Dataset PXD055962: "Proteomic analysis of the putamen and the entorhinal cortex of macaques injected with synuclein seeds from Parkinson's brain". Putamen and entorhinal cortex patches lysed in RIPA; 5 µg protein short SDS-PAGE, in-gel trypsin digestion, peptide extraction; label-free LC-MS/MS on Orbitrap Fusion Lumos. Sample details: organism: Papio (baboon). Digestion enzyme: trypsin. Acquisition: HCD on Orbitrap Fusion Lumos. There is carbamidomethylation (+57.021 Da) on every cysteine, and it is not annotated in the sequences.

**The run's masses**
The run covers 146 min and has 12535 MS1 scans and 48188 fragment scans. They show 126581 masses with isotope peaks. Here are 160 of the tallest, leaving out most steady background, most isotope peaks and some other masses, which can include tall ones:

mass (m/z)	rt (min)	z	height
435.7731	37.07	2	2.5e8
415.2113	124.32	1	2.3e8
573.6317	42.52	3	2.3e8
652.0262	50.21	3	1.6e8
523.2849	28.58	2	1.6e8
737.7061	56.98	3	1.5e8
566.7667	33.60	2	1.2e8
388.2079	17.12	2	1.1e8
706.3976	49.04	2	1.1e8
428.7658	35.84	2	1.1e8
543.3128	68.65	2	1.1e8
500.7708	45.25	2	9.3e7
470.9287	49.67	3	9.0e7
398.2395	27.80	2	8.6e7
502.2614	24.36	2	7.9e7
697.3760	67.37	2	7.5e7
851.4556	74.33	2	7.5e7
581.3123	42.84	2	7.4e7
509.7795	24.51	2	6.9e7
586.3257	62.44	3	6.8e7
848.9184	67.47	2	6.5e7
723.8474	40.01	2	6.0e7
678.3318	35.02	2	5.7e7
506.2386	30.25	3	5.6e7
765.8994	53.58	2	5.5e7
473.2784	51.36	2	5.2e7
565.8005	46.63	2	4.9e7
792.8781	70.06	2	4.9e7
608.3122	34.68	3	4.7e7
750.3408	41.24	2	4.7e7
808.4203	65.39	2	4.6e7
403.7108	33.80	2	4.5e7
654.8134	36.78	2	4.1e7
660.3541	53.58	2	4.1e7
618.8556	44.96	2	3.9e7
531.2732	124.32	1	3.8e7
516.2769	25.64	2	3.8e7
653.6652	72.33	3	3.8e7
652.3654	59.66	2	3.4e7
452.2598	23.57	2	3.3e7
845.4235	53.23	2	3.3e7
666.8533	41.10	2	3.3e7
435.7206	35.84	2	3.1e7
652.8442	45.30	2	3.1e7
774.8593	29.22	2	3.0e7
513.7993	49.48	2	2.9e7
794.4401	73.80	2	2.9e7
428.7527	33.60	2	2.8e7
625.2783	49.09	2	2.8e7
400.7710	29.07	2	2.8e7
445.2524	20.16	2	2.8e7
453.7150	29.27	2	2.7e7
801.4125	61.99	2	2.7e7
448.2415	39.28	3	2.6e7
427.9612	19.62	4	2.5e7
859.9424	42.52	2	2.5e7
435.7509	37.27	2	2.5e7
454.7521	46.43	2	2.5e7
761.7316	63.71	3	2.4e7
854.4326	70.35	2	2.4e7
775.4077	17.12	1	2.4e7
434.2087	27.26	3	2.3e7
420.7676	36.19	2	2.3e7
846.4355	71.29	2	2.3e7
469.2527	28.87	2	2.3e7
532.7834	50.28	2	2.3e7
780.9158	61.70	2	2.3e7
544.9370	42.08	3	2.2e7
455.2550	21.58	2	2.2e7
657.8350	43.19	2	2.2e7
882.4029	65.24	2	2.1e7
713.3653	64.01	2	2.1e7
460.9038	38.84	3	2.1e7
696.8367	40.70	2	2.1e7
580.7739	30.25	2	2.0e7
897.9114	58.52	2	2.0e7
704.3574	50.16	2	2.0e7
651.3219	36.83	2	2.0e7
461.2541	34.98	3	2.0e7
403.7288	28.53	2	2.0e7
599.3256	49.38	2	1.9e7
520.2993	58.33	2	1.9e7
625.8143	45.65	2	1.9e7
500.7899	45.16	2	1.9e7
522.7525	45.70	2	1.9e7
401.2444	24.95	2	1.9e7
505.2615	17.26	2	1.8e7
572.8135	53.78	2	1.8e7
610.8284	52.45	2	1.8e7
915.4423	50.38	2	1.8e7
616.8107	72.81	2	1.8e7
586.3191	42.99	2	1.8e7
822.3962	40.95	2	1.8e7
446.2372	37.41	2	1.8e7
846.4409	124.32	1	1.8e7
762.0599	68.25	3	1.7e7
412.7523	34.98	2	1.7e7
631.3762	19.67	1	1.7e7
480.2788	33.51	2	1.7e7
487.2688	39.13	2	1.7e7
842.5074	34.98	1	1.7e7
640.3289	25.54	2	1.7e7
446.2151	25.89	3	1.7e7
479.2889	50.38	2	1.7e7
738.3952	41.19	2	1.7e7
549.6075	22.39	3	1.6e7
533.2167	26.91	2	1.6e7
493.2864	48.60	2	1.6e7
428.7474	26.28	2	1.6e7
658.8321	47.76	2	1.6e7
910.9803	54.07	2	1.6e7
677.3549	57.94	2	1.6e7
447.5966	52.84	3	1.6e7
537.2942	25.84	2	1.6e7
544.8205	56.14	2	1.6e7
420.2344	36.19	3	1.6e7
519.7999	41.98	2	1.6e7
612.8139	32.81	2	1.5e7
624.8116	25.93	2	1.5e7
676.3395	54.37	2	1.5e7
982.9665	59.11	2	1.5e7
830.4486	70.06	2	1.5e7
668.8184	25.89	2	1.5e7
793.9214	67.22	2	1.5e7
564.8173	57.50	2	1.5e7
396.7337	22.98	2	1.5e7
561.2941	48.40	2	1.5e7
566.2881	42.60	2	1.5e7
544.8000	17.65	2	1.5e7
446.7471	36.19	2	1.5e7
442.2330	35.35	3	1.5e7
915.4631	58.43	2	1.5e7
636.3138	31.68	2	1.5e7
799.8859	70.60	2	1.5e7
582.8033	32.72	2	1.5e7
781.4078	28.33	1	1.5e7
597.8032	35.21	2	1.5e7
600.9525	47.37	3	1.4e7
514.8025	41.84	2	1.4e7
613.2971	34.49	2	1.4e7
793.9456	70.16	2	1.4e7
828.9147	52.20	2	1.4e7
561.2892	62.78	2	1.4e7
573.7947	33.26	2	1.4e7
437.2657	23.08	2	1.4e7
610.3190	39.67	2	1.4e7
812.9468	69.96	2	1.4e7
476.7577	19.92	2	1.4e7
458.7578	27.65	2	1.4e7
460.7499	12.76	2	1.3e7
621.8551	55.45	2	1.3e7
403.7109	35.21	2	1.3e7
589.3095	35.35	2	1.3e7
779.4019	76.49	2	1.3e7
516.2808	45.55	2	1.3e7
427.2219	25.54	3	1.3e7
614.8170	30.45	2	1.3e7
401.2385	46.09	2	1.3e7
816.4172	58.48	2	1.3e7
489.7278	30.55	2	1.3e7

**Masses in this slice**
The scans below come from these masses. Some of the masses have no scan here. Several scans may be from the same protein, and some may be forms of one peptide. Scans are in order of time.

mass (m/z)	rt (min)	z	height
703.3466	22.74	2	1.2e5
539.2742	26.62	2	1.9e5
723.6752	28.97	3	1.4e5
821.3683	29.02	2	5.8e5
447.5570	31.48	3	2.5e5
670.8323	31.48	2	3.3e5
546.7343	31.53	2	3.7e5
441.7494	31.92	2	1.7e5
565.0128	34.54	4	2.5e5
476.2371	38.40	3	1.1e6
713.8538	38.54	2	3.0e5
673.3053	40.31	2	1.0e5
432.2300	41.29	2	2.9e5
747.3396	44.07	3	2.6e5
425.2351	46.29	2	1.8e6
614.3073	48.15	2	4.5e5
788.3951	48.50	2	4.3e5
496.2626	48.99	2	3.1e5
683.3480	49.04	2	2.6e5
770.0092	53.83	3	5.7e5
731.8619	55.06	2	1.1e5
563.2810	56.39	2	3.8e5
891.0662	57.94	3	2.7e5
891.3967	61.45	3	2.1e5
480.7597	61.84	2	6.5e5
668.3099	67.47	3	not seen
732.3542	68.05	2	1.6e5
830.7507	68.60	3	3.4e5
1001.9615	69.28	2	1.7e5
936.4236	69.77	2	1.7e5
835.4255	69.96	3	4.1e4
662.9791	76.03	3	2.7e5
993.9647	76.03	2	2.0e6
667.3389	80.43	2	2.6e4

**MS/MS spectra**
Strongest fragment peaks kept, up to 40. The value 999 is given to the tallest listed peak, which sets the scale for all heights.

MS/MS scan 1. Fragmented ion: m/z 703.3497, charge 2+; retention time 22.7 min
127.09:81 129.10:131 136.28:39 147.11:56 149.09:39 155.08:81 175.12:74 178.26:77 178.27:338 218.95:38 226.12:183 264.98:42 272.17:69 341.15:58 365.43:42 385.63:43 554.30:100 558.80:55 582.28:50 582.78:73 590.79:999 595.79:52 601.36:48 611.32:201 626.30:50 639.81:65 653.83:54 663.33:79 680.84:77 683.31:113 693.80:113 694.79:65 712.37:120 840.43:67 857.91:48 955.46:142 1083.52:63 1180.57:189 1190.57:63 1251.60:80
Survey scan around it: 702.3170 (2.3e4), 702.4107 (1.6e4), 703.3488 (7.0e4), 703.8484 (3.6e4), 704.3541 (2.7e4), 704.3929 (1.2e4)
Top hit: GPAPQDQTGPGGAPR (prob. 0.90)
Protein: CLPTM1 regulator of GABA type A receptor forward trafficking (CLPTM1, A0A2I3N0V0, Papio anubis)
Assignments: 127.09 (a2) | 155.08 (b2) | 175.12 (y1) | 226.12 (b3) | 272.17 (y2) | 341.15 (PQD internal) | 554.30 (y6) | 590.79 (y12(2+)) | 611.32 (y7) | 626.30 (y13(2+)) | 712.37 (y8) | 840.43 (y9) | 955.46 (y10) | 1083.52 (y11) | 1180.57 (y12) | 1251.60 (y13)

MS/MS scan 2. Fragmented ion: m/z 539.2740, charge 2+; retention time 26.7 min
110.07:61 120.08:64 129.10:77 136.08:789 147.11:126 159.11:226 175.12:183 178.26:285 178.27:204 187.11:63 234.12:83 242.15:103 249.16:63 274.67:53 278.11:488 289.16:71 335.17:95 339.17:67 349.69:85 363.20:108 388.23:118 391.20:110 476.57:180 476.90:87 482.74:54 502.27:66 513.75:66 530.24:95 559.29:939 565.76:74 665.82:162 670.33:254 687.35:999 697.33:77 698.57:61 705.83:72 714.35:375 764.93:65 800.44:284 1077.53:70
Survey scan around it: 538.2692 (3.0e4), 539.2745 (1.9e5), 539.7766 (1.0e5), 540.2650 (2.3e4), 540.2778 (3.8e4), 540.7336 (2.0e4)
Top hit: GGYLQGNVNR (prob. 0.99)
Protein: Cystine/glutamate transporter (SLC7A11, A0A096NG78, Papio anubis)
Assignments: 136.08 (immonium Y) | 175.12 (y1) | 242.15 (LQ internal) | 278.11 (b3) | 289.16 (y2) | 363.20 (a4) | 388.23 (y3) | 391.20 (b4) | 502.27 (y4) | 559.29 (y5) | 670.33 (y6-17) | 687.35 (y6) | 800.44 (y7)

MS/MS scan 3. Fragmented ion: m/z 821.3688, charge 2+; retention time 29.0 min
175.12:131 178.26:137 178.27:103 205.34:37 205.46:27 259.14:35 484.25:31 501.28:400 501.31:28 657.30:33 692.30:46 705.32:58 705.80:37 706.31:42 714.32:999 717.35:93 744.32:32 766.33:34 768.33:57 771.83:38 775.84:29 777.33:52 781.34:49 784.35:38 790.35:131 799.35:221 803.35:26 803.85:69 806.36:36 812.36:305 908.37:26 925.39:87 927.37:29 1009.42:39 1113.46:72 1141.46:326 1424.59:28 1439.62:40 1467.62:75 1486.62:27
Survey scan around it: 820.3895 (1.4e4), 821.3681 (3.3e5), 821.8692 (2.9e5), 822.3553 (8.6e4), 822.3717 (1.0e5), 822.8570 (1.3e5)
Top hit: unknown

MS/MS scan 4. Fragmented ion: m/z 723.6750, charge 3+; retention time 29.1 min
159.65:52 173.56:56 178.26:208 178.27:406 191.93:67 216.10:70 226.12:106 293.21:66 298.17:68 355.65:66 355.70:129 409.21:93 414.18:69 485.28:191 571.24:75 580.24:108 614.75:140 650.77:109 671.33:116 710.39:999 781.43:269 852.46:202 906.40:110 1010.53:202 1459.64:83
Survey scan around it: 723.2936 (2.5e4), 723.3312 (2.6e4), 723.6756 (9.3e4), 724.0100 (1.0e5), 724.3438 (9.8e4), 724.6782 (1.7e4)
Top hit: M(ox)SHPSGPYSQASAAAPQPAAAR (prob. 0.90)
Protein: Rabphilin-3A (RPH3A, A0A096MUB6, Papio anubis)
Assignments: 216.10 (SQ internal) | 226.12 (PQ internal) | 355.65 (b7(2+)) | 355.70 (y7(2+)) | 485.28 (y5) | 571.24 (b11-18(2+)) | 580.24 (b11(2+)) | 614.75 (b12-18(2+)) | 650.77 (b13-17(2+)) | 710.39 (y7) | 781.43 (y8) | 852.46 (y9) | 1010.53 (y11) | 1459.64 (b15)

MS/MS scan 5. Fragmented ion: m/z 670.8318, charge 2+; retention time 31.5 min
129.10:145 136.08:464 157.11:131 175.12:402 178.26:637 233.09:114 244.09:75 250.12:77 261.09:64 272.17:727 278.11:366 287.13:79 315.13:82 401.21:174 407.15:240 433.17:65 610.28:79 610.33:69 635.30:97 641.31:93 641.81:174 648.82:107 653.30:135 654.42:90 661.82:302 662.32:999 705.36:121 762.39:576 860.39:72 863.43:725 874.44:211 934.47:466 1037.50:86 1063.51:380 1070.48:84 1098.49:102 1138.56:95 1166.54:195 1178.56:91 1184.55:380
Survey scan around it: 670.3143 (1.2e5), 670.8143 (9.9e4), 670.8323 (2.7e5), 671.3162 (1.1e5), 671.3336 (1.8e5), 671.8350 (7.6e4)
Top hit: RPNLETYYER (prob. 0.99)
Protein: Ganglioside-induced differentiation-associated protein 1 (GDAP1, A0A096NRK0, Papio anubis)
Assignments: 136.08 (immonium Y) | 157.11 (y1-18) | 175.12 (y1) | 287.13 (y2-17) | 610.33 (b5) | 661.82 (prec-18(2+)) | 662.32 (prec-17(2+)) | 874.44 (b7) | 1037.50 (b8) | 1070.48 (y8-17) | 1166.54 (b9) | 1184.55 (y9)

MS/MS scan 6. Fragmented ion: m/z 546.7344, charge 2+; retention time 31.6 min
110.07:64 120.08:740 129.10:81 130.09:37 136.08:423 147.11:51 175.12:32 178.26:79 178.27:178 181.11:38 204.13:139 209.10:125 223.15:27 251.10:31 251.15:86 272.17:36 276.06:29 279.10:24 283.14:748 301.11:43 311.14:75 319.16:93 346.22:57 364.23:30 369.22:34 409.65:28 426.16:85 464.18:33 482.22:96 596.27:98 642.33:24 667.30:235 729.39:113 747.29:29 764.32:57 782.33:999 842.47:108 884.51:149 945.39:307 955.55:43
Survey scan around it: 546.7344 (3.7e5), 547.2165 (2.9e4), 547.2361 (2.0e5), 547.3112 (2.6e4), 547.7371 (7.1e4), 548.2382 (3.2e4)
Top hit: FYDANYDGK (prob. 0.99)
Protein: Microtubule-associated protein RP/EB family member 2 (MAPRE2, A0A8I5N022, Papio anubis)
Assignments: 120.08 (immonium F) | 129.10 (y1-18) | 130.09 (y1-17) | 136.08 (immonium Y) | 147.11 (y1) | 204.13 (y2) | 251.10 (YD-28 internal) | 279.10 (YD internal) | 283.14 (a2) | 301.11 (DAN internal) | 311.14 (b2) | 319.16 (y3) | 426.16 (b3) | 464.18 (YDAN internal) | 482.22 (y4) | 596.27 (y5) | 667.30 (y6) | 764.32 (y7-18) | 782.33 (y7) | 945.39 (y8)
Another precursor seems to contribute: HLLPVETQR (2+, m/z 546.81): 175.12 (y1) | 251.15 (b2) | 364.23 (b3) | 729.39 (y6) | 842.47 (y7) | 955.55 (y8)

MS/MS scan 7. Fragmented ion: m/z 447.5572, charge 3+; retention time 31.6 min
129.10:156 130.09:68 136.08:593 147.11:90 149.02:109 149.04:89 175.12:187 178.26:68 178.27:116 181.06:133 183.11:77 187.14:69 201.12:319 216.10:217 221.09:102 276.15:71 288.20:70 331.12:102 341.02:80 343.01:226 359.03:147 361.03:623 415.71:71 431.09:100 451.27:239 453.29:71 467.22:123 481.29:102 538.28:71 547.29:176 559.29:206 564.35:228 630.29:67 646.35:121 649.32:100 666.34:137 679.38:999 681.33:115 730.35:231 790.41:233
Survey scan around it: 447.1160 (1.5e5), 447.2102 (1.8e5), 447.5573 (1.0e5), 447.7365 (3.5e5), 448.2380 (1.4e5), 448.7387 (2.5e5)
Top hit: RPNLETYYER (prob. 0.90)
Protein: Ganglioside-induced differentiation-associated protein 1 (GDAP1, A0A096NRK0, Papio anubis)
Assignments: 136.08 (immonium Y) | 175.12 (y1) | 453.29 (a4) | 467.22 (y3) | 481.29 (b4) | 630.29 (y4)

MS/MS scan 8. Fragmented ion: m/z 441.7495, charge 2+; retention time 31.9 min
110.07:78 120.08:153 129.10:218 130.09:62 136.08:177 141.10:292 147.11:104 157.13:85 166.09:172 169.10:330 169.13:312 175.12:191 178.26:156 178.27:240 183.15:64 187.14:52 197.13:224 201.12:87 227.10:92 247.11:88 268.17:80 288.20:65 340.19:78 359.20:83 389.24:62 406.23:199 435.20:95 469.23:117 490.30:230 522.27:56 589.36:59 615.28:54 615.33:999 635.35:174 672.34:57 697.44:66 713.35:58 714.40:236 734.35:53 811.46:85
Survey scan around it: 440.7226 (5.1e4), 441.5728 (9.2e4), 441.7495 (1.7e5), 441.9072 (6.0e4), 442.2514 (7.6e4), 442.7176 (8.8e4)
Top hit: APVPELEK (prob. 0.99)
Protein: Neurocan core protein (NCAN, A0A0A0MXI6, Papio anubis)
Assignments: 129.10 (y1-18) | 130.09 (y1-17) | 141.10 (a2) | 147.11 (y1) | 169.10 (b2) | 169.13 (PV-28 internal) | 197.13 (PV internal) | 227.10 (PE internal) | 268.17 (b3) | 340.19 (PEL internal) | 389.24 (y3) | 406.23 (y7(2+)) | 469.23 (PELE internal) | 615.33 (y5) | 714.40 (y6) | 811.46 (y7)
Another precursor seems to contribute: YRDPTTVTTLR (3+, m/z 441.57): 175.12 (y1) | 288.20 (y2) | 435.20 (b3) | 490.30 (y4) | 589.36 (y5) | 734.35 (b6)

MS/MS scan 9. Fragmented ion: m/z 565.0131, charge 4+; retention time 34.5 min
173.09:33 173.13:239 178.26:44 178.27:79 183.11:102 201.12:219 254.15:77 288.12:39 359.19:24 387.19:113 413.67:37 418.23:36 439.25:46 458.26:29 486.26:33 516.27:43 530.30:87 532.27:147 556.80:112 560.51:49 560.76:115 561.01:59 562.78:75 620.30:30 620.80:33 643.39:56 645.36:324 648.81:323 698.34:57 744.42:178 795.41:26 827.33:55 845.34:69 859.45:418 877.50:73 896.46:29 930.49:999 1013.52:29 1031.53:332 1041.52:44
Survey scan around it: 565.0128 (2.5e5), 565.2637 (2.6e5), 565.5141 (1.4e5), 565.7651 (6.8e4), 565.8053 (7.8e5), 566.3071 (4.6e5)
Top hit: QMEKDETVGDCSPHIANIGR (prob. 0.90)
Protein: CapZ beta (A0A2I3N7J9, Papio anubis)
Assignments: 439.25 (y8(2+)) | 530.30 (y5) | 560.51 (prec-18(4+)) | 560.76 (prec-17(4+)) | 561.01 (prec-17(4+) 13C) | 562.78 (y10(2+)) | 620.30 (y11(2+)) | 620.80 (y11(2+) 13C) | 643.39 (y6) | 648.81 (y12(2+)) | 698.34 (y13(2+)) | 845.34 (b7-17) | 877.50 (y8)
Another precursor seems to contribute: VTADVINAAEK (2+, m/z 565.81): 201.12 (b2) | 387.19 (b4) | 418.23 (y4) | 486.26 (b5) | 532.27 (y5) | 645.36 (y6) | 744.42 (y7) | 859.45 (y8) | 930.49 (y9) | 1031.53 (y10)

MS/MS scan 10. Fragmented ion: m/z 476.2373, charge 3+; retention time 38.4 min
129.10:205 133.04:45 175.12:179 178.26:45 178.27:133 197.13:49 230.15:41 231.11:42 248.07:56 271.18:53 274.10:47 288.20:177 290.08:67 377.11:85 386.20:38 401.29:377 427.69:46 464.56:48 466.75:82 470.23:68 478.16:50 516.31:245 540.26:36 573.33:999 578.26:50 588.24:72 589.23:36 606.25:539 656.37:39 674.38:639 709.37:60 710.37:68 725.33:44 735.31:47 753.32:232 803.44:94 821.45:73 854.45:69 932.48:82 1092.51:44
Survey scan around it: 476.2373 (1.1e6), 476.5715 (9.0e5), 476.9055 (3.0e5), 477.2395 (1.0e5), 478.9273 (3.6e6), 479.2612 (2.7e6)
Top hit: KTSCEFTGDILR (prob. 0.99)
Protein: V-type proton ATPase subunit B, brain isoform (ATP6V1B2, A0A096MY74, Papio anubis)
Assignments: 133.04 (immonium C(cam)) | 175.12 (y1) | 230.15 (b2) | 248.07 (SC internal) | 271.18 (y2-17) | 274.10 (TGD internal) | 288.20 (y2) | 290.08 (CE internal) | 377.11 (SCE internal) | 401.29 (y3) | 427.69 (b7(2+)) | 470.23 (prec-18(3+)) | 478.16 (TSCE internal) | 516.31 (y4) | 573.33 (y5) | 578.26 (a5) | 588.24 (b5-18) | 589.23 (b5-17) | 606.25 (b5) | 656.37 (y6-18) | 674.38 (y6) | 725.33 (a6) | 735.31 (b6-18) | 753.32 (b6) | 803.44 (y7-18) | 821.45 (y7) | 932.48 (y8-18) | 1092.51 (y9-18)

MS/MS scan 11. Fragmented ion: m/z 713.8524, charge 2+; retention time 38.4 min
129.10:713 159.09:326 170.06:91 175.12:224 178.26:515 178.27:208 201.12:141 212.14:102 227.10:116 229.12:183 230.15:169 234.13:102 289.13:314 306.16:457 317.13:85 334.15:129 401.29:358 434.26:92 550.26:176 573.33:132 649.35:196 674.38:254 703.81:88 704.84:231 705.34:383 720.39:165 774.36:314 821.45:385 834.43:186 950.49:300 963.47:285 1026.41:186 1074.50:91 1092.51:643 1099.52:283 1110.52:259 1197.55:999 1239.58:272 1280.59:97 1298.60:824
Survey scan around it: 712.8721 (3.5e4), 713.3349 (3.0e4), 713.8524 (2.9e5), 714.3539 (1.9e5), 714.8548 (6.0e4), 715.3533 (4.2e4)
Same neutral mass as scan 10, at another charge and at about the same time. The peaks in common include that scan's b2, y1, y3, y5, y6 and y7.
Top hit: KTSCEFTGDILR (prob. 0.99)
Protein: V-type proton ATPase subunit B, brain isoform (ATP6V1B2, A0A096MY74, Papio anubis)
Assignments: 175.12 (y1) | 201.12 (DI-28 internal) | 212.14 (b2-18) | 229.12 (DI internal) | 230.15 (b2) | 401.29 (y3) | 573.33 (y5) | 674.38 (y6) | 704.84 (prec-18(2+)) | 705.34 (prec-17(2+)) | 821.45 (y7) | 950.49 (y8) | 1026.41 (b9) | 1092.51 (y9-18) | 1110.52 (y9) | 1197.55 (y10) | 1280.59 (y11-18) | 1298.60 (y11)
Another precursor seems to contribute: WFEENASQSTVK (2+, m/z 713.33): 334.15 (b2) | 434.26 (y4) | 649.35 (y6) | 720.39 (y7) | 834.43 (y8) | 963.47 (y9) | 1239.58 (y11)

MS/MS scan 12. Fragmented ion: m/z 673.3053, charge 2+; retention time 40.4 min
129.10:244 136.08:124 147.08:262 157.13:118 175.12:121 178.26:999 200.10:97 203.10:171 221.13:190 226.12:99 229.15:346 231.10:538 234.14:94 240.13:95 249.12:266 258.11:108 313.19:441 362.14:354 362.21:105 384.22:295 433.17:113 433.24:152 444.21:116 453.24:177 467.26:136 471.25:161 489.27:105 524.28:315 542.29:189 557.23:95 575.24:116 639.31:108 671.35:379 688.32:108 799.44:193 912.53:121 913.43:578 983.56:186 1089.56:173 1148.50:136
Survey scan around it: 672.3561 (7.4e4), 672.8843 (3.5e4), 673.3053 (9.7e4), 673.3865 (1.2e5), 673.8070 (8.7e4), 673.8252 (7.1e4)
Top hit: TEMAPGAIQGDQQ (prob. 0.99)
Protein: CKLF like MARVEL transmembrane domain containing 5 (CMTM5, A0A096NX14, Papio anubis)
Assignments: 147.08 (y1) | 203.10 (a2) | 226.12 (APG internal) | 231.10 (b2) | 258.11 (y2-17) | 313.19 (AIQ internal) | 362.14 (b3) | 433.17 (b4) | 467.26 (PGAIQ internal) | 524.28 (PGAIQG internal) | 557.23 (y5-18) | 575.24 (y5) | 688.32 (y6) | 913.43 (y9)

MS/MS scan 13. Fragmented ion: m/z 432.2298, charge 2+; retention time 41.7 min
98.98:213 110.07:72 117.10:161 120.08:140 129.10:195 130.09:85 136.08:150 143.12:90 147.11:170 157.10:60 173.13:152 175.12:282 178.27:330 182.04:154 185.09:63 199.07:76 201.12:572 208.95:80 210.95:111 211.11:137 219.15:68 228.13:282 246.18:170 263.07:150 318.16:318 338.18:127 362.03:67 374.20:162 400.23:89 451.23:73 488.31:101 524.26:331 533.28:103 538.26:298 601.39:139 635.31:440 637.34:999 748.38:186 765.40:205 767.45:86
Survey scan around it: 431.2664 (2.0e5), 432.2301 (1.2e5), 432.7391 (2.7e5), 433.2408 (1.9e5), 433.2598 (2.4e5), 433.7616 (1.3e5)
Top hit: DM(ox)LLEVK (prob. 0.90)
Protein: hexokinase (HK1, A0A8I5P3E1, Papio anubis)
Assignments: 129.10 (y1-18) | 130.09 (y1-17) | 147.11 (y1) | 199.07 (b2-64) | 246.18 (y2) | 263.07 (b2) | 400.23 (prec-64(2+)) | 488.31 (y4) | 601.39 (y5)

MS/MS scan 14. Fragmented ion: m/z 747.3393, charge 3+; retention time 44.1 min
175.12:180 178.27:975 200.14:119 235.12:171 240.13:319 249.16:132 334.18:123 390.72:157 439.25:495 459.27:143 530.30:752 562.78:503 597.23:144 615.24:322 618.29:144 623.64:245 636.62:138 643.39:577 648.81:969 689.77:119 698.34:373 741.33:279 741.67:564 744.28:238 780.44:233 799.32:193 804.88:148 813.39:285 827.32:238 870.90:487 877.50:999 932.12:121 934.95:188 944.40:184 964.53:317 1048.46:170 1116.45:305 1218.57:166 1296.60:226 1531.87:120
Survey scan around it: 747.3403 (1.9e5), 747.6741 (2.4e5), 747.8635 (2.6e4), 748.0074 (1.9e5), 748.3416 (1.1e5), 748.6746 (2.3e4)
Compared with scan 9, the neutral mass is about 17.03 Da lighter. Shared peaks include scan 9's y5, y6, y8, y8(2+), y10(2+), y12(2+) and y13(2+).
Top hit: (pyro)-QMEKDETVGDCSPHIANIGR (prob. 0.99)
Protein: CapZ beta (A0A2I3N7J9, Papio anubis)
Assignments: 175.12 (y1) | 235.12 (PH internal) | 390.72 (y7(2+)) | 439.25 (y8(2+)) | 459.27 (y4) | 530.30 (y5) | 562.78 (y10(2+)) | 597.23 (b5-18) | 615.24 (b5) | 623.64 (y17(3+)) | 643.39 (y6) | 648.81 (y12(2+)) | 698.34 (y13(2+)) | 741.33 (prec-18(3+)) | 741.67 (prec-17(3+)) | 744.28 (b6) | 780.44 (y7) | 799.32 (b14(2+)) | 804.88 (y15-17(2+)) | 813.39 (y15(2+)) | 827.32 (b7-18) | 870.90 (y16(2+)) | 877.50 (y8) | 934.95 (y17(2+)) | 944.40 (b8) | 964.53 (y9) | 1116.45 (b10) | 1296.60 (y12)

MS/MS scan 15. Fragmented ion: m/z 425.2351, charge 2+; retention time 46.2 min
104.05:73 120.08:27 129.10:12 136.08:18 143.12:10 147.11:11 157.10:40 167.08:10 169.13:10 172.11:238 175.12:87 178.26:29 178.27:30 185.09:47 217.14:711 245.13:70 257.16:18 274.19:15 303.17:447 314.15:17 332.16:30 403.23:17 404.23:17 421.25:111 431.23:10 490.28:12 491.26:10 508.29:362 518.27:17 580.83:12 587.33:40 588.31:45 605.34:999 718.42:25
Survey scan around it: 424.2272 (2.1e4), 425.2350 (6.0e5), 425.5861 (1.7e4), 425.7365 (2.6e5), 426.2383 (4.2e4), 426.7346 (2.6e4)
Top hit: MLPSFVR (prob. 0.99)
Protein: hexokinase (HK1, A0A8I5P3E1, Papio anubis)
Assignments: 104.05 (immonium M) | 120.08 (immonium F) | 157.10 (PS-28 internal) | 167.08 (PS-18 internal) | 175.12 (y1) | 185.09 (PS internal) | 217.14 (a2) | 245.13 (b2) | 257.16 (y2-17) | 274.19 (y2) | 303.17 (y5(2+)) | 314.15 (PSF-18 internal) | 332.16 (PSF internal) | 404.23 (y3-17) | 421.25 (y3) | 431.23 (PSFV internal) | 490.28 (y4-18) | 491.26 (y4-17) | 508.29 (y4) | 587.33 (y5-18) | 588.31 (y5-17) | 605.34 (y5) | 718.42 (y6)

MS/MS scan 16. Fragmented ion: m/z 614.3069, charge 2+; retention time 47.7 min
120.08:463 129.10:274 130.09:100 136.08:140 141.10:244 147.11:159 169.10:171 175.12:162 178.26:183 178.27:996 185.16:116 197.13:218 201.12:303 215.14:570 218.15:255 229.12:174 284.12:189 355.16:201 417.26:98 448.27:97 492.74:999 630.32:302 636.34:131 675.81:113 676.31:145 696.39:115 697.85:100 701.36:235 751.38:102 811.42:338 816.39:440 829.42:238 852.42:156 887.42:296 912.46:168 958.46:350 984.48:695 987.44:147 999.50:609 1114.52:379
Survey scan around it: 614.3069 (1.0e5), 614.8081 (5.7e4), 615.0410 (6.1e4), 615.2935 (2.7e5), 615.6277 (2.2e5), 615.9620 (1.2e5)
Top hit: LDSTDFTSTIK (prob. 0.99)
Protein: Transferrin receptor protein 1 (TFRC, A0A096N4M5, Papio anubis)
Assignments: 120.08 (immonium F) | 129.10 (y1-18) | 130.09 (y1-17) | 147.11 (y1) | 201.12 (a2) | 229.12 (b2) | 448.27 (y4) | 696.39 (y6) | 811.42 (y7) | 912.46 (y8) | 999.50 (y9) | 1114.52 (y10)
Another precursor seems to contribute: EIPADAPWEAK (2+, m/z 613.80): 218.15 (y2) | 630.32 (y5) | 701.36 (y6) | 816.39 (y7) | 887.42 (y8) | 984.48 (y9)

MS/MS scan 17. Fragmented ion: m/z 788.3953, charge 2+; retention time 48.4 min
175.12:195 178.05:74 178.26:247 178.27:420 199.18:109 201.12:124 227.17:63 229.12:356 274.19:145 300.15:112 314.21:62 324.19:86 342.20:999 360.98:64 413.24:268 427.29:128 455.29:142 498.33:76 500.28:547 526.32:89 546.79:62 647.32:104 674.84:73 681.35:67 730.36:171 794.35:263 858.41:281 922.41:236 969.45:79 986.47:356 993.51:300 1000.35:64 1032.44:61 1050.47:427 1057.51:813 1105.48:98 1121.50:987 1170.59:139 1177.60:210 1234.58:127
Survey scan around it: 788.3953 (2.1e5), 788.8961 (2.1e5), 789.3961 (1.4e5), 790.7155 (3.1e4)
Top hit: LDLIAQQM(ox)M(ox)PEVR (prob. 0.99)
Protein: ATPase H+ transporting V1 subunit E1 (A0A2I3MJP8, Papio anubis)
Assignments: 175.12 (y1) | 199.18 (LI-28 internal) | 201.12 (a2) | 227.17 (LI internal) | 229.12 (b2) | 274.19 (y2) | 314.21 (a3) | 324.19 (b3-18) | 342.20 (b3) | 413.24 (DLIA internal) | 427.29 (a4) | 455.29 (b4) | 498.33 (a5) | 500.28 (y4) | 526.32 (b5) | 647.32 (y5) | 730.36 (y6-64) | 794.35 (y6) | 858.41 (y7-64) | 922.41 (y7) | 986.47 (y8-64) | 1050.47 (y8) | 1057.51 (y9-64) | 1121.50 (y9) | 1170.59 (y10-64) | 1234.58 (y10)

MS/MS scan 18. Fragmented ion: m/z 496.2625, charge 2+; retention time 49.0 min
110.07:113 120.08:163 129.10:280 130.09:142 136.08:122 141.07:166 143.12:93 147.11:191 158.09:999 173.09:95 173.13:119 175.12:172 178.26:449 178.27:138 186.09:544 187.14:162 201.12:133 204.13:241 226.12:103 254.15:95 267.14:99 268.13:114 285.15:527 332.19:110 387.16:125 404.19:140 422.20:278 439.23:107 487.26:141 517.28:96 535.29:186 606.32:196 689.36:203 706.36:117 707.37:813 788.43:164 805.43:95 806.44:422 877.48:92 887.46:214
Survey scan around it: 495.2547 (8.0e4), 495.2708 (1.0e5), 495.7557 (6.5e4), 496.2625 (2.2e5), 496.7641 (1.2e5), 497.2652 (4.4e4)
Top hit: NAVTALW(diox)GK (prob. 0.90)
Protein: Hemoglobin subunit beta (HBB, Q9TSP1, Papio anubis) (or a close relative)
Assignments: 129.10 (y1-18) | 130.09 (y1-17) | 147.11 (y1) | 158.09 (a2) | 173.09 (TA internal) | 173.13 (VT-28 internal) | 186.09 (b2) | 201.12 (VT internal) | 204.13 (y2) | 267.14 (b3-18) | 268.13 (b3-17) | 285.15 (b3) | 404.19 (y3-18) | 422.20 (y3) | 439.23 (b5-18) | 487.26 (prec-18(2+)) | 517.28 (y4-18) | 535.29 (y4) | 606.32 (y5) | 689.36 (y6-18) | 707.37 (y6) | 788.43 (y7-18) | 806.44 (y7) | 877.48 (y8)

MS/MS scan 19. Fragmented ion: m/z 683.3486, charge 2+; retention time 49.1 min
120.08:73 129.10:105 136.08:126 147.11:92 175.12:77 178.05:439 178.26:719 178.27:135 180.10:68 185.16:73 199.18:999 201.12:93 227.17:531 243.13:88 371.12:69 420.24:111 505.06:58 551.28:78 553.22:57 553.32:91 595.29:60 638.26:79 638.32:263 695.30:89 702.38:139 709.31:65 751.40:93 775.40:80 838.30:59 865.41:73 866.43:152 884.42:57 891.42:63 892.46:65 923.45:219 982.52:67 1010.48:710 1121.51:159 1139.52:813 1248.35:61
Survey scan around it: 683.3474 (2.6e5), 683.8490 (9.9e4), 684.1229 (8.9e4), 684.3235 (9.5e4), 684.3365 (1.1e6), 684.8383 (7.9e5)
Top hit: LLESGDLSMSSVK (prob. 0.99)
Protein: AP-3 complex subunit delta (AP3D1, A0A0A0MVH6, Papio anubis)
Assignments: 129.10 (y1-18) | 147.11 (y1) | 199.18 (a2) | 201.12 (LS internal) | 227.17 (b2) | 243.13 (LE internal) | 420.24 (y4) | 551.28 (y5) | 638.32 (y6) | 751.40 (y7) | 866.43 (y8) | 923.45 (y9) | 1010.48 (y10) | 1121.51 (y11-18) | 1139.52 (y11)

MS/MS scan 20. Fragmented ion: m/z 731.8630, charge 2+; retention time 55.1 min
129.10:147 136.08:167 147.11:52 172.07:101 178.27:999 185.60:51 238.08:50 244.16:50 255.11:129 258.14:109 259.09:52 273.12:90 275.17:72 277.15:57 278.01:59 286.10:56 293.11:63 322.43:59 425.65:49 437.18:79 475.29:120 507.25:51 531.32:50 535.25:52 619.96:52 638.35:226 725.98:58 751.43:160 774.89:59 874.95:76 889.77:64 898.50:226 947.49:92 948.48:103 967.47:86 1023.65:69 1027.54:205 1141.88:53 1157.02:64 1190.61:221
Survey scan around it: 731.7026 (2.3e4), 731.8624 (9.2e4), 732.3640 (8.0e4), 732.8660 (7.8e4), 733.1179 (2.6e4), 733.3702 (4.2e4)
Top hit: NGTYEFLYTVQK (prob. 0.99)
Protein: Tripartite motif-containing protein 2 (TRIM2, A0A2I3N4T3, Papio anubis)
Assignments: 129.10 (y1-18) | 136.08 (immonium Y) | 147.11 (y1) | 172.07 (b2) | 255.11 (b3-18) | 258.14 (y2-17) | 273.12 (b3) | 275.17 (y2) | 277.15 (LY internal) | 293.11 (YE internal) | 475.29 (y4) | 638.35 (y5) | 751.43 (y6) | 898.50 (y7) | 1027.54 (y8) | 1190.61 (y9)

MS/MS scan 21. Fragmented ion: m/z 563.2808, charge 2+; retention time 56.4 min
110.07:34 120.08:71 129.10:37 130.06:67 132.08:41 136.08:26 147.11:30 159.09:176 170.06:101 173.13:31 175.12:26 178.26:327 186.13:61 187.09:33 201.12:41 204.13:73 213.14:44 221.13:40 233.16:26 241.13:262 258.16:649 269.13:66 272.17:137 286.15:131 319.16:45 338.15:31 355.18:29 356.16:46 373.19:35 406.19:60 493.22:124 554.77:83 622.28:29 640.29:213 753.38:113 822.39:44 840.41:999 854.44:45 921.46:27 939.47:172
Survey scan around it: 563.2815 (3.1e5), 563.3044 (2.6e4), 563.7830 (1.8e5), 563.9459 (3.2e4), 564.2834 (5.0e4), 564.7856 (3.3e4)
Top hit: WVSIFSSDGK (prob. 0.99)
Protein: Tripartite motif-containing protein 2 (TRIM2, A0A2I3N4T3, Papio anubis)
Assignments: 120.08 (immonium F) | 129.10 (y1-18) | 147.11 (y1) | 159.09 (immonium W) | 173.13 (SI-28 internal) | 201.12 (SI internal) | 204.13 (y2) | 258.16 (a2) | 286.15 (b2) | 319.16 (y3) | 355.18 (b3-18) | 373.19 (b3) | 406.19 (y4) | 493.22 (y5) | 554.77 (prec-17(2+)) | 622.28 (y6-18) | 640.29 (y6) | 753.38 (y7) | 822.39 (y8-18) | 840.41 (y8) | 921.46 (y9-18) | 939.47 (y9)

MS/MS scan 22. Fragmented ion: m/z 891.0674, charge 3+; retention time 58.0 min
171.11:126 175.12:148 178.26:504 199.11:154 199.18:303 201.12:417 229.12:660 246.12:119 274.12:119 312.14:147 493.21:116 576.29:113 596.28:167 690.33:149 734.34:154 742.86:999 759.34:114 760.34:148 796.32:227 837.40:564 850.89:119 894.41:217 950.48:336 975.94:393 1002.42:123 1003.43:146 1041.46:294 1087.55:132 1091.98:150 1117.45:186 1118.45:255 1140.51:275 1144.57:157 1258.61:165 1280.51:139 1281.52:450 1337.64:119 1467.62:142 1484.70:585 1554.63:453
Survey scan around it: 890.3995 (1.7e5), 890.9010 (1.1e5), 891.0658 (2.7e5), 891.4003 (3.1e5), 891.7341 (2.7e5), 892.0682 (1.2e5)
Top hit: VEYPTMYSTDPENGHIFNCIQR (prob. 0.99)
Protein: Glutathione S-transferase 3, mitochondrial (A0A2I3M439, Papio anubis)
Assignments: 171.11 (PT-28 internal) | 175.12 (y1) | 199.11 (PT internal) | 201.12 (a2) | 229.12 (b2) | 493.21 (YPTM internal) | 576.29 (y4) | 690.33 (y5) | 734.34 (y12-17(2+)) | 742.86 (y12(2+)) | 837.40 (y6) | 850.89 (y14(2+)) | 894.41 (y15(2+)) | 950.48 (y7) | 975.94 (y16(2+)) | 1041.46 (y17(2+)) | 1087.55 (y8) | 1091.98 (y18(2+)) | 1140.51 (y19(2+)) | 1144.57 (y9) | 1258.61 (y10) | 1484.70 (y12)

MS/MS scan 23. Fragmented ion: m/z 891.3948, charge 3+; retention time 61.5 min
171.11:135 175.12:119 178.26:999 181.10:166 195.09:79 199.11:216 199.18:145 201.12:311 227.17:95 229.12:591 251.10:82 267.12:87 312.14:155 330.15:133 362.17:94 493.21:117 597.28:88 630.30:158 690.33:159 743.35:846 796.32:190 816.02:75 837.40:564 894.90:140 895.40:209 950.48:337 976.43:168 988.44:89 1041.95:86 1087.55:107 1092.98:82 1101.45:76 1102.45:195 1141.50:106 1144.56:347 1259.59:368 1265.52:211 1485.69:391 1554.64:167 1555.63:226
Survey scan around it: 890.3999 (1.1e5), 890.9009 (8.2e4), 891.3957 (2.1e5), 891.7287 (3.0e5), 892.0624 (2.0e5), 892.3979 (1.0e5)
Against scan 22, the neutral mass is about 0.98 Da heavier. Recurring here: that scan's b2, y1, y5, y6, y7, y8 and y9. Shifted by that mass, divided by the ion's charge: that scan's y10 to 1259.59, y12 to 1485.69, y12(2+) to 743.35, y15(2+) to 894.90, y16(2+) to 976.43.
Top hit: VEYPTMYSTDPEN(deam)GHIFNCIQR (prob. 0.99)
Protein: Glutathione S-transferase 3, mitochondrial (A0A2I3M439, Papio anubis)
Assignments: 171.11 (PT-28 internal) | 175.12 (y1) | 181.10 (PT-18 internal) | 195.09 (GH internal) | 199.11 (PT internal) | 201.12 (a2) | 229.12 (b2) | 251.10 (YS internal) | 312.14 (PTM-18 internal) | 330.15 (PTM internal) | 362.17 (YPT internal) | 493.21 (YPTM internal) | 630.30 (y10(2+)) | 690.33 (y5) | 743.35 (y12(2+)) | 837.40 (y6) | 894.90 (y15(2+)) | 895.40 (y15(2+) 13C) | 950.48 (y7) | 976.43 (y16(2+)) | 1041.95 (y17(2+)) | 1087.55 (y8) | 1144.56 (y9) | 1259.59 (y10) | 1485.69 (y12)

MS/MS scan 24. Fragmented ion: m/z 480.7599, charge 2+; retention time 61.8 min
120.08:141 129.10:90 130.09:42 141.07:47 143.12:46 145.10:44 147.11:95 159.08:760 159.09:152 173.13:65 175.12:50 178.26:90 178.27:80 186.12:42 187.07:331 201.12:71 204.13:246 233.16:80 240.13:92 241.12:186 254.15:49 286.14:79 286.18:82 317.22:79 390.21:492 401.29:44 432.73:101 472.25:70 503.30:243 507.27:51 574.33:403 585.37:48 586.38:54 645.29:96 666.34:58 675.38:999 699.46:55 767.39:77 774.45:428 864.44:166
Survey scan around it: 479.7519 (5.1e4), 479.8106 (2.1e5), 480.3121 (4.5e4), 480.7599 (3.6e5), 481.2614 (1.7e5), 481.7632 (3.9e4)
Top hit: N(deam)AVTALWGK (prob. 0.98)
Protein: Hemoglobin subunit beta (HBB, Q9TSP1, Papio anubis) (or a close relative)
Assignments: 129.10 (y1-18) | 130.09 (y1-17) | 147.11 (y1) | 159.08 (a2) | 159.09 (immonium W) | 173.13 (VT-28 internal) | 186.12 (y2-18) | 187.07 (b2) | 201.12 (VT internal) | 204.13 (y2) | 286.14 (b3) | 286.18 (TAL internal) | 390.21 (y3) | 472.25 (TALW internal) | 503.30 (y4) | 574.33 (y5) | 675.38 (y6) | 774.45 (y7)

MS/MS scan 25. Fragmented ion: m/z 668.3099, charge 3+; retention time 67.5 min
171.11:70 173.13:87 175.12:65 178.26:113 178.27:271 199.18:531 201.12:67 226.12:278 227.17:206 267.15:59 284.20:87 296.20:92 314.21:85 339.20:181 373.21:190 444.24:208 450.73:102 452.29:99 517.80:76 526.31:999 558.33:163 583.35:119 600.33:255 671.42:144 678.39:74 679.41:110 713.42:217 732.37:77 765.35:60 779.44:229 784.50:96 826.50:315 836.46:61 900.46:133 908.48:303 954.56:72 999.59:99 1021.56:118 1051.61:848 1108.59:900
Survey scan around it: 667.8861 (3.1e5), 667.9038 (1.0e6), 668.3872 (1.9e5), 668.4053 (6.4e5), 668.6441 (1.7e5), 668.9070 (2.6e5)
Top hit: FFDSFGDLSSPAAVM(ox)GNPK (prob. 0.60); or something else (prob. 0.40)
Protein: Hemoglobin subunit beta (HBB, Q9TSP1, Papio anubis) (or a close relative), if the peptide is right
Assignments: 267.15 (a2) | 450.73 (y9(2+)) | 732.37 (y7) | 836.46 (y9-64) | 900.46 (y9)
Another precursor seems to contribute: GLLPQLLGVAPEK (2+, m/z 667.90): 171.11 (b2) | 284.20 (b3) | 373.21 (y3) | 444.24 (y4) | 600.33 (y6) | 713.42 (y7) | 826.50 (y8) | 954.56 (y9) | 1051.61 (y10)

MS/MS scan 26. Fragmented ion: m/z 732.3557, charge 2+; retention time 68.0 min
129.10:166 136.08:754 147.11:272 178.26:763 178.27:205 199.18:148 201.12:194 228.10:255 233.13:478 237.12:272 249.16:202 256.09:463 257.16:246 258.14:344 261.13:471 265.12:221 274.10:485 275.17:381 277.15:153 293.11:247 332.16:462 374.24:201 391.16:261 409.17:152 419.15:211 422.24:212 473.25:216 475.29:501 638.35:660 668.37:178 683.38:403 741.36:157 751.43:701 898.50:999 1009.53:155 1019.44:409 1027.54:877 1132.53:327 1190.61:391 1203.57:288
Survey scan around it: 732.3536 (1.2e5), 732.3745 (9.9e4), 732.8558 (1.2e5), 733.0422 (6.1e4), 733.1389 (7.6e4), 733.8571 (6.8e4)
Against scan 20, this peptide measures about 0.99 Da heavier. Recurring here: that scan's y1, y2, y4, y5, y6, y7, y8 and y9. Moved by the same mass: scan 20's b3 to 274.10.
Top hit: N(deam)GTYEFLYTVQK (prob. 0.98)
Protein: Tripartite motif-containing protein 2 (TRIM2, A0A2I3N4T3, Papio anubis)
Assignments: 129.10 (y1-18) | 136.08 (immonium Y) | 147.11 (y1) | 201.12 (TV internal) | 237.12 (TY-28 internal) | 249.16 (LY-28 internal) | 256.09 (b3-18) | 257.16 (y2-18) | 258.14 (y2-17) | 265.12 (TY internal) | 274.10 (b3) | 275.17 (y2) | 277.15 (LY internal) | 293.11 (YE internal) | 374.24 (y3) | 419.15 (b4-18) | 475.29 (y4) | 638.35 (y5) | 751.43 (y6) | 898.50 (y7) | 1009.53 (y8-18) | 1027.54 (y8) | 1190.61 (y9)

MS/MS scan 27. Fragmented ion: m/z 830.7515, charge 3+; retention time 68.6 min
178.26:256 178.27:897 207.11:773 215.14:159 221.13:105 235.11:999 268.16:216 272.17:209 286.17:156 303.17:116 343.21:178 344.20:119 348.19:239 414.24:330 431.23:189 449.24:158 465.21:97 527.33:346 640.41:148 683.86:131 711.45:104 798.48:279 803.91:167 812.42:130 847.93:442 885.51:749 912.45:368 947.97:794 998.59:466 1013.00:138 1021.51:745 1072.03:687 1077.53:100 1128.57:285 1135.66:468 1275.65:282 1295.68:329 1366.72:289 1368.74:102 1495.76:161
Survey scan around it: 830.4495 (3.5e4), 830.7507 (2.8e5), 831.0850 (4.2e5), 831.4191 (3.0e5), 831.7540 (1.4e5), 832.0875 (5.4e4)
Top hit: YALTFAEAQEACHLSSAIIAAPR (prob. 0.99)
Protein: Neurocan core protein (NCAN, A0A0A0MXI6, Papio anubis)
Assignments: 207.11 (a2) | 215.14 (LT internal) | 235.11 (b2) | 268.16 (ALT-18 internal) | 272.17 (y2) | 286.17 (ALT internal) | 343.21 (y3) | 348.19 (b3) | 414.24 (y4) | 431.23 (b4-18) | 449.24 (b4) | 527.33 (y5) | 640.41 (y6) | 683.86 (y13(2+)) | 711.45 (y7) | 798.48 (y8) | 803.91 (y15-17(2+)) | 812.42 (y15(2+)) | 847.93 (y16(2+)) | 885.51 (y9) | 912.45 (y17(2+)) | 947.97 (y18(2+)) | 998.59 (y10) | 1013.00 (y19-17(2+)) | 1021.51 (y19(2+)) | 1072.03 (y20(2+)) | 1128.57 (y21(2+)) | 1135.66 (y11) | 1295.68 (y12) | 1366.72 (y13) | 1495.76 (y14)

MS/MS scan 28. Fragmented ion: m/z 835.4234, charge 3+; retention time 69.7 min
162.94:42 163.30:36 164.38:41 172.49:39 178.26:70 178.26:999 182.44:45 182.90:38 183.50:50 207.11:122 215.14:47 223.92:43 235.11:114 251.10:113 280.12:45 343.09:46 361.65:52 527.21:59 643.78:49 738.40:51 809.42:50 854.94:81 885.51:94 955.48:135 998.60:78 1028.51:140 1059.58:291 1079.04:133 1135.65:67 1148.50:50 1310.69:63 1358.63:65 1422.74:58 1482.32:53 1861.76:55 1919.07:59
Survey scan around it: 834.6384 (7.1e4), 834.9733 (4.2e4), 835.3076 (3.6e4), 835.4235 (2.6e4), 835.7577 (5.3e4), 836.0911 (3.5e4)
Top hit: YALTFAEAQE(me)ACHLSSAIIAAPR (prob. 0.35); or something else (prob. 0.65)
Protein: Neurocan core protein (NCAN, A0A0A0MXI6, Papio anubis), if the peptide is right
Assignments: 207.11 (a2) | 235.11 (b2) | 854.94 (y16(2+)) | 885.51 (y9) | 998.60 (y10) | 1028.51 (y19(2+)) | 1079.04 (y20(2+)) | 1135.65 (y11)

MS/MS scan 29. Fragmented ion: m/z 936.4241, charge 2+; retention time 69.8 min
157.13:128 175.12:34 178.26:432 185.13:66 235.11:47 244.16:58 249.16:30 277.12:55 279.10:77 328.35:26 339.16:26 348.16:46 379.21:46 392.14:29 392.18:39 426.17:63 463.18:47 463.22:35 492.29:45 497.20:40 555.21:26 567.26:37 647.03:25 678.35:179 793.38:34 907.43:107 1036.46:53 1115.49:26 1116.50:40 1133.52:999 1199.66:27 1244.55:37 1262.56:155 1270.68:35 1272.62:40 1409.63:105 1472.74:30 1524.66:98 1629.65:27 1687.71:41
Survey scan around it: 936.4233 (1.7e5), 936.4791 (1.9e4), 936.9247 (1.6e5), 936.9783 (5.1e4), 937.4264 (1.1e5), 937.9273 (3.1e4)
Top hit: ALYDFEPENDGELGFR (prob. 0.99)
Protein: Endophilin-A2 (SH3GL1, A0A2I3N846, Papio anubis)
Assignments: 157.13 (a2) | 175.12 (y1) | 185.13 (b2) | 277.12 (FE internal) | 279.10 (YD internal) | 379.21 (y3) | 392.14 (DFE internal) | 392.18 (LYD internal) | 426.17 (YDF internal) | 463.22 (b4) | 492.29 (y4) | 555.21 (YDFE internal) | 567.26 (y10(2+)) | 678.35 (y6) | 793.38 (y7) | 907.43 (y8) | 1036.46 (y9) | 1116.50 (y10-17) | 1133.52 (y10) | 1244.55 (y11-18) | 1262.56 (y11) | 1409.63 (y12) | 1524.66 (y13) | 1687.71 (y14)

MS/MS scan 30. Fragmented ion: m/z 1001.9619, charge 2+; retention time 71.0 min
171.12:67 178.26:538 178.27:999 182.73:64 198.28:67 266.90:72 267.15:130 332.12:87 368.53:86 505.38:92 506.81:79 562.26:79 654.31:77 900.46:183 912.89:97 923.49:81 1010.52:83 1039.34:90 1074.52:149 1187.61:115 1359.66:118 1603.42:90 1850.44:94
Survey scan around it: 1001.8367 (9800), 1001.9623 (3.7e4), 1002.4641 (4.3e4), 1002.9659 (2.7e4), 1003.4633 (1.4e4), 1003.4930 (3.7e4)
Top hit: FFDSFGDLSSPAAVM(ox)GNPK (prob. 0.90)
Protein: Hemoglobin subunit beta (HBB, Q9TSP1, Papio anubis) (or a close relative)
Assignments: 267.15 (a2) | 562.26 (y5) | 900.46 (y9) | 923.49 (y10-64) | 1010.52 (y11-64) | 1074.52 (y11) | 1187.61 (y12) | 1359.66 (y14)

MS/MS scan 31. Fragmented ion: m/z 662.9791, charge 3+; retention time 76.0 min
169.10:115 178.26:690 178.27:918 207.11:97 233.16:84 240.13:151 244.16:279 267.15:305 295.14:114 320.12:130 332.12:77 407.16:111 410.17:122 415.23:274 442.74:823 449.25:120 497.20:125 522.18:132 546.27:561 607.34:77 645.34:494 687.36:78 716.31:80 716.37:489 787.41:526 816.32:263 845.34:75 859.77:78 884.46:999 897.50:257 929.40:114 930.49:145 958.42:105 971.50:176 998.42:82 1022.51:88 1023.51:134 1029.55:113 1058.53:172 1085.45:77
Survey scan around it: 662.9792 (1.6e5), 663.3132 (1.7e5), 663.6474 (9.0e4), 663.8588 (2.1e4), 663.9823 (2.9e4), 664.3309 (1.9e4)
Relative to scan 30, this peptide measures about 15.99 Da lighter. Shifted by that mass: scan 30's y5 to 546.27, y9 to 884.46, y11 to 1058.53.
Top hit: FFDSFGDLSSPAAVMGNPK (prob. 0.99)
Protein: Hemoglobin subunit beta (HBB, Q9TSP1, Papio anubis) (or a close relative)
Assignments: 169.10 (PA internal) | 240.13 (PAA internal) | 244.16 (y2) | 267.15 (a2) | 295.14 (b2) | 320.12 (FGD internal) | 407.16 (DSFG internal) | 410.17 (b3) | 415.23 (y4) | 442.74 (y9(2+)) | 497.20 (b4) | 546.27 (y5) | 645.34 (y6) | 716.37 (y7) | 787.41 (y8) | 816.32 (b7) | 884.46 (y9) | 929.40 (b8) | 971.50 (y10) | 998.42 (b9-18) | 1058.53 (y11) | 1085.45 (b10-18)

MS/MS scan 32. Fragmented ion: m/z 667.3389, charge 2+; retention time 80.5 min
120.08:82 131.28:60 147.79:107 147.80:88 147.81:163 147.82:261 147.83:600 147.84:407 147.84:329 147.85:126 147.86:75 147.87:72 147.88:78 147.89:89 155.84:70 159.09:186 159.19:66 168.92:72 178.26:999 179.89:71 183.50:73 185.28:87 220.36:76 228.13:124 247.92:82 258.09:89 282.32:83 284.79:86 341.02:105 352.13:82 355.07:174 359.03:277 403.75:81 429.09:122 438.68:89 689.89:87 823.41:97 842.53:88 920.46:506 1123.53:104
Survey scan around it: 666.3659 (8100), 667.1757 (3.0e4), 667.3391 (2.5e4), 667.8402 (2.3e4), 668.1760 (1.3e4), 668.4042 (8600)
Top hit: LNWPCLDFLR (prob. 0.90)
Protein: CKLF like MARVEL transmembrane domain containing 5 (CMTM5, A0A096NX14, Papio anubis)
Assignments: 120.08 (immonium F) | 159.09 (immonium W) | 228.13 (b2) | 823.41 (y6) | 920.46 (y7)

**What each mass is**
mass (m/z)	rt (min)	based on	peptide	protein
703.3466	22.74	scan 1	GPAPQDQTGPGGAPR	CLPTM1
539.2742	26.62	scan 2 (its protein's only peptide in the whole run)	GGYLQGNVNR	SLC7A11 (rests on one peptide)
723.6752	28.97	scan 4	M(ox)SHPSGPYSQASAAAPQPAAAR	RPH3A
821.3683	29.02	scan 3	no label	-
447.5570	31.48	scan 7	RPNLETYYER	GDAP1
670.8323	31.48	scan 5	RPNLETYYER	GDAP1
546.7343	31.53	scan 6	FYDANYDGK	MAPRE2
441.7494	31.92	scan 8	APVPELEK	NCAN
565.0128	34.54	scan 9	QMEKDETVGDCSPHIANIGR	CapZ beta (A0A2I3N7J9)
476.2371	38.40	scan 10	KTSCEFTGDILR	ATP6V1B2
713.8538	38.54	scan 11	KTSCEFTGDILR	ATP6V1B2
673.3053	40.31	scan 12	TEMAPGAIQGDQQ	CMTM5
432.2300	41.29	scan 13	DM(ox)LLEVK	HK1
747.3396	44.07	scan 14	(pyro)-QMEKDETVGDCSPHIANIGR	CapZ beta (A0A2I3N7J9)
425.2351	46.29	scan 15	MLPSFVR	HK1
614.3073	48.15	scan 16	LDSTDFTSTIK	TFRC
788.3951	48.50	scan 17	LDLIAQQM(ox)M(ox)PEVR	ATPase H+ transporting V1 subunit E1 (A0A2I3MJP8)
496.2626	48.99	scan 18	NAVTALW(diox)GK	HBB (or a close relative)
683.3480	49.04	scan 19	LLESGDLSMSSVK	AP3D1
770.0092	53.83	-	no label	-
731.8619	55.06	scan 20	NGTYEFLYTVQK	TRIM2
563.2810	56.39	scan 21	WVSIFSSDGK	TRIM2
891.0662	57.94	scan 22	VEYPTMYSTDPENGHIFNCIQR	Glutathione S-transferase 3, mitochondrial (A0A2I3M439)
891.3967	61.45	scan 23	VEYPTMYSTDPEN(deam)GHIFNCIQR	Glutathione S-transferase 3, mitochondrial (A0A2I3M439)
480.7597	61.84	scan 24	N(deam)AVTALWGK	HBB (or a close relative)
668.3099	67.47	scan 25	FFDSFGDLSSPAAVM(ox)GNPK (uncertain)	HBB (or a close relative), if the peptide is right
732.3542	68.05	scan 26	N(deam)GTYEFLYTVQK	TRIM2
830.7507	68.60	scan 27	YALTFAEAQEACHLSSAIIAAPR	NCAN
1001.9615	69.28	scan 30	FFDSFGDLSSPAAVM(ox)GNPK	HBB (or a close relative)
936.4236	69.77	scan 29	ALYDFEPENDGELGFR	SH3GL1
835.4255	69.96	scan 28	YALTFAEAQE(me)ACHLSSAIIAAPR (only a guess)	NCAN, if the peptide is right
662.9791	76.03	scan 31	FFDSFGDLSSPAAVMGNPK	HBB (or a close relative)
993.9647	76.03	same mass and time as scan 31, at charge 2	FFDSFGDLSSPAAVMGNPK	HBB (or a close relative)
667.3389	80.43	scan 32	LNWPCLDFLR	CMTM5

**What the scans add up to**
- Scans 8 and 27: 2 peptides of Neurocan core protein (NCAN, A0A0A0MXI6, Papio anubis). These scans cover residues 171-193 and 582-589 of its 1320 residues. Scan 28 may belong here too.
- Scans 12 and 32: 2 peptides of CKLF like MARVEL transmembrane domain containing 5 (CMTM5, A0A096NX14, Papio anubis). These scans cover residues 88-97 and 144-156 of its 156 residues.
- Scans 13 and 15: 2 peptides of hexokinase (HK1, A0A8I5P3E1, Papio anubis). These scans cover residues 486-492 and 515-521 of its 921 residues.
- Scans 18, 24, 30 and 31: 2 peptides of Hemoglobin subunit beta (HBB, Q9TSP1, Papio anubis). These scans cover residues 10-18 and 42-60 of its 147 residues. Scan 25 may belong here too.
- Scans 20, 21 and 26: 2 peptides of Tripartite motif-containing protein 2 (TRIM2, A0A2I3N4T3, Papio anubis). These scans cover residues 413-424 and 583-592 of its 771 residues.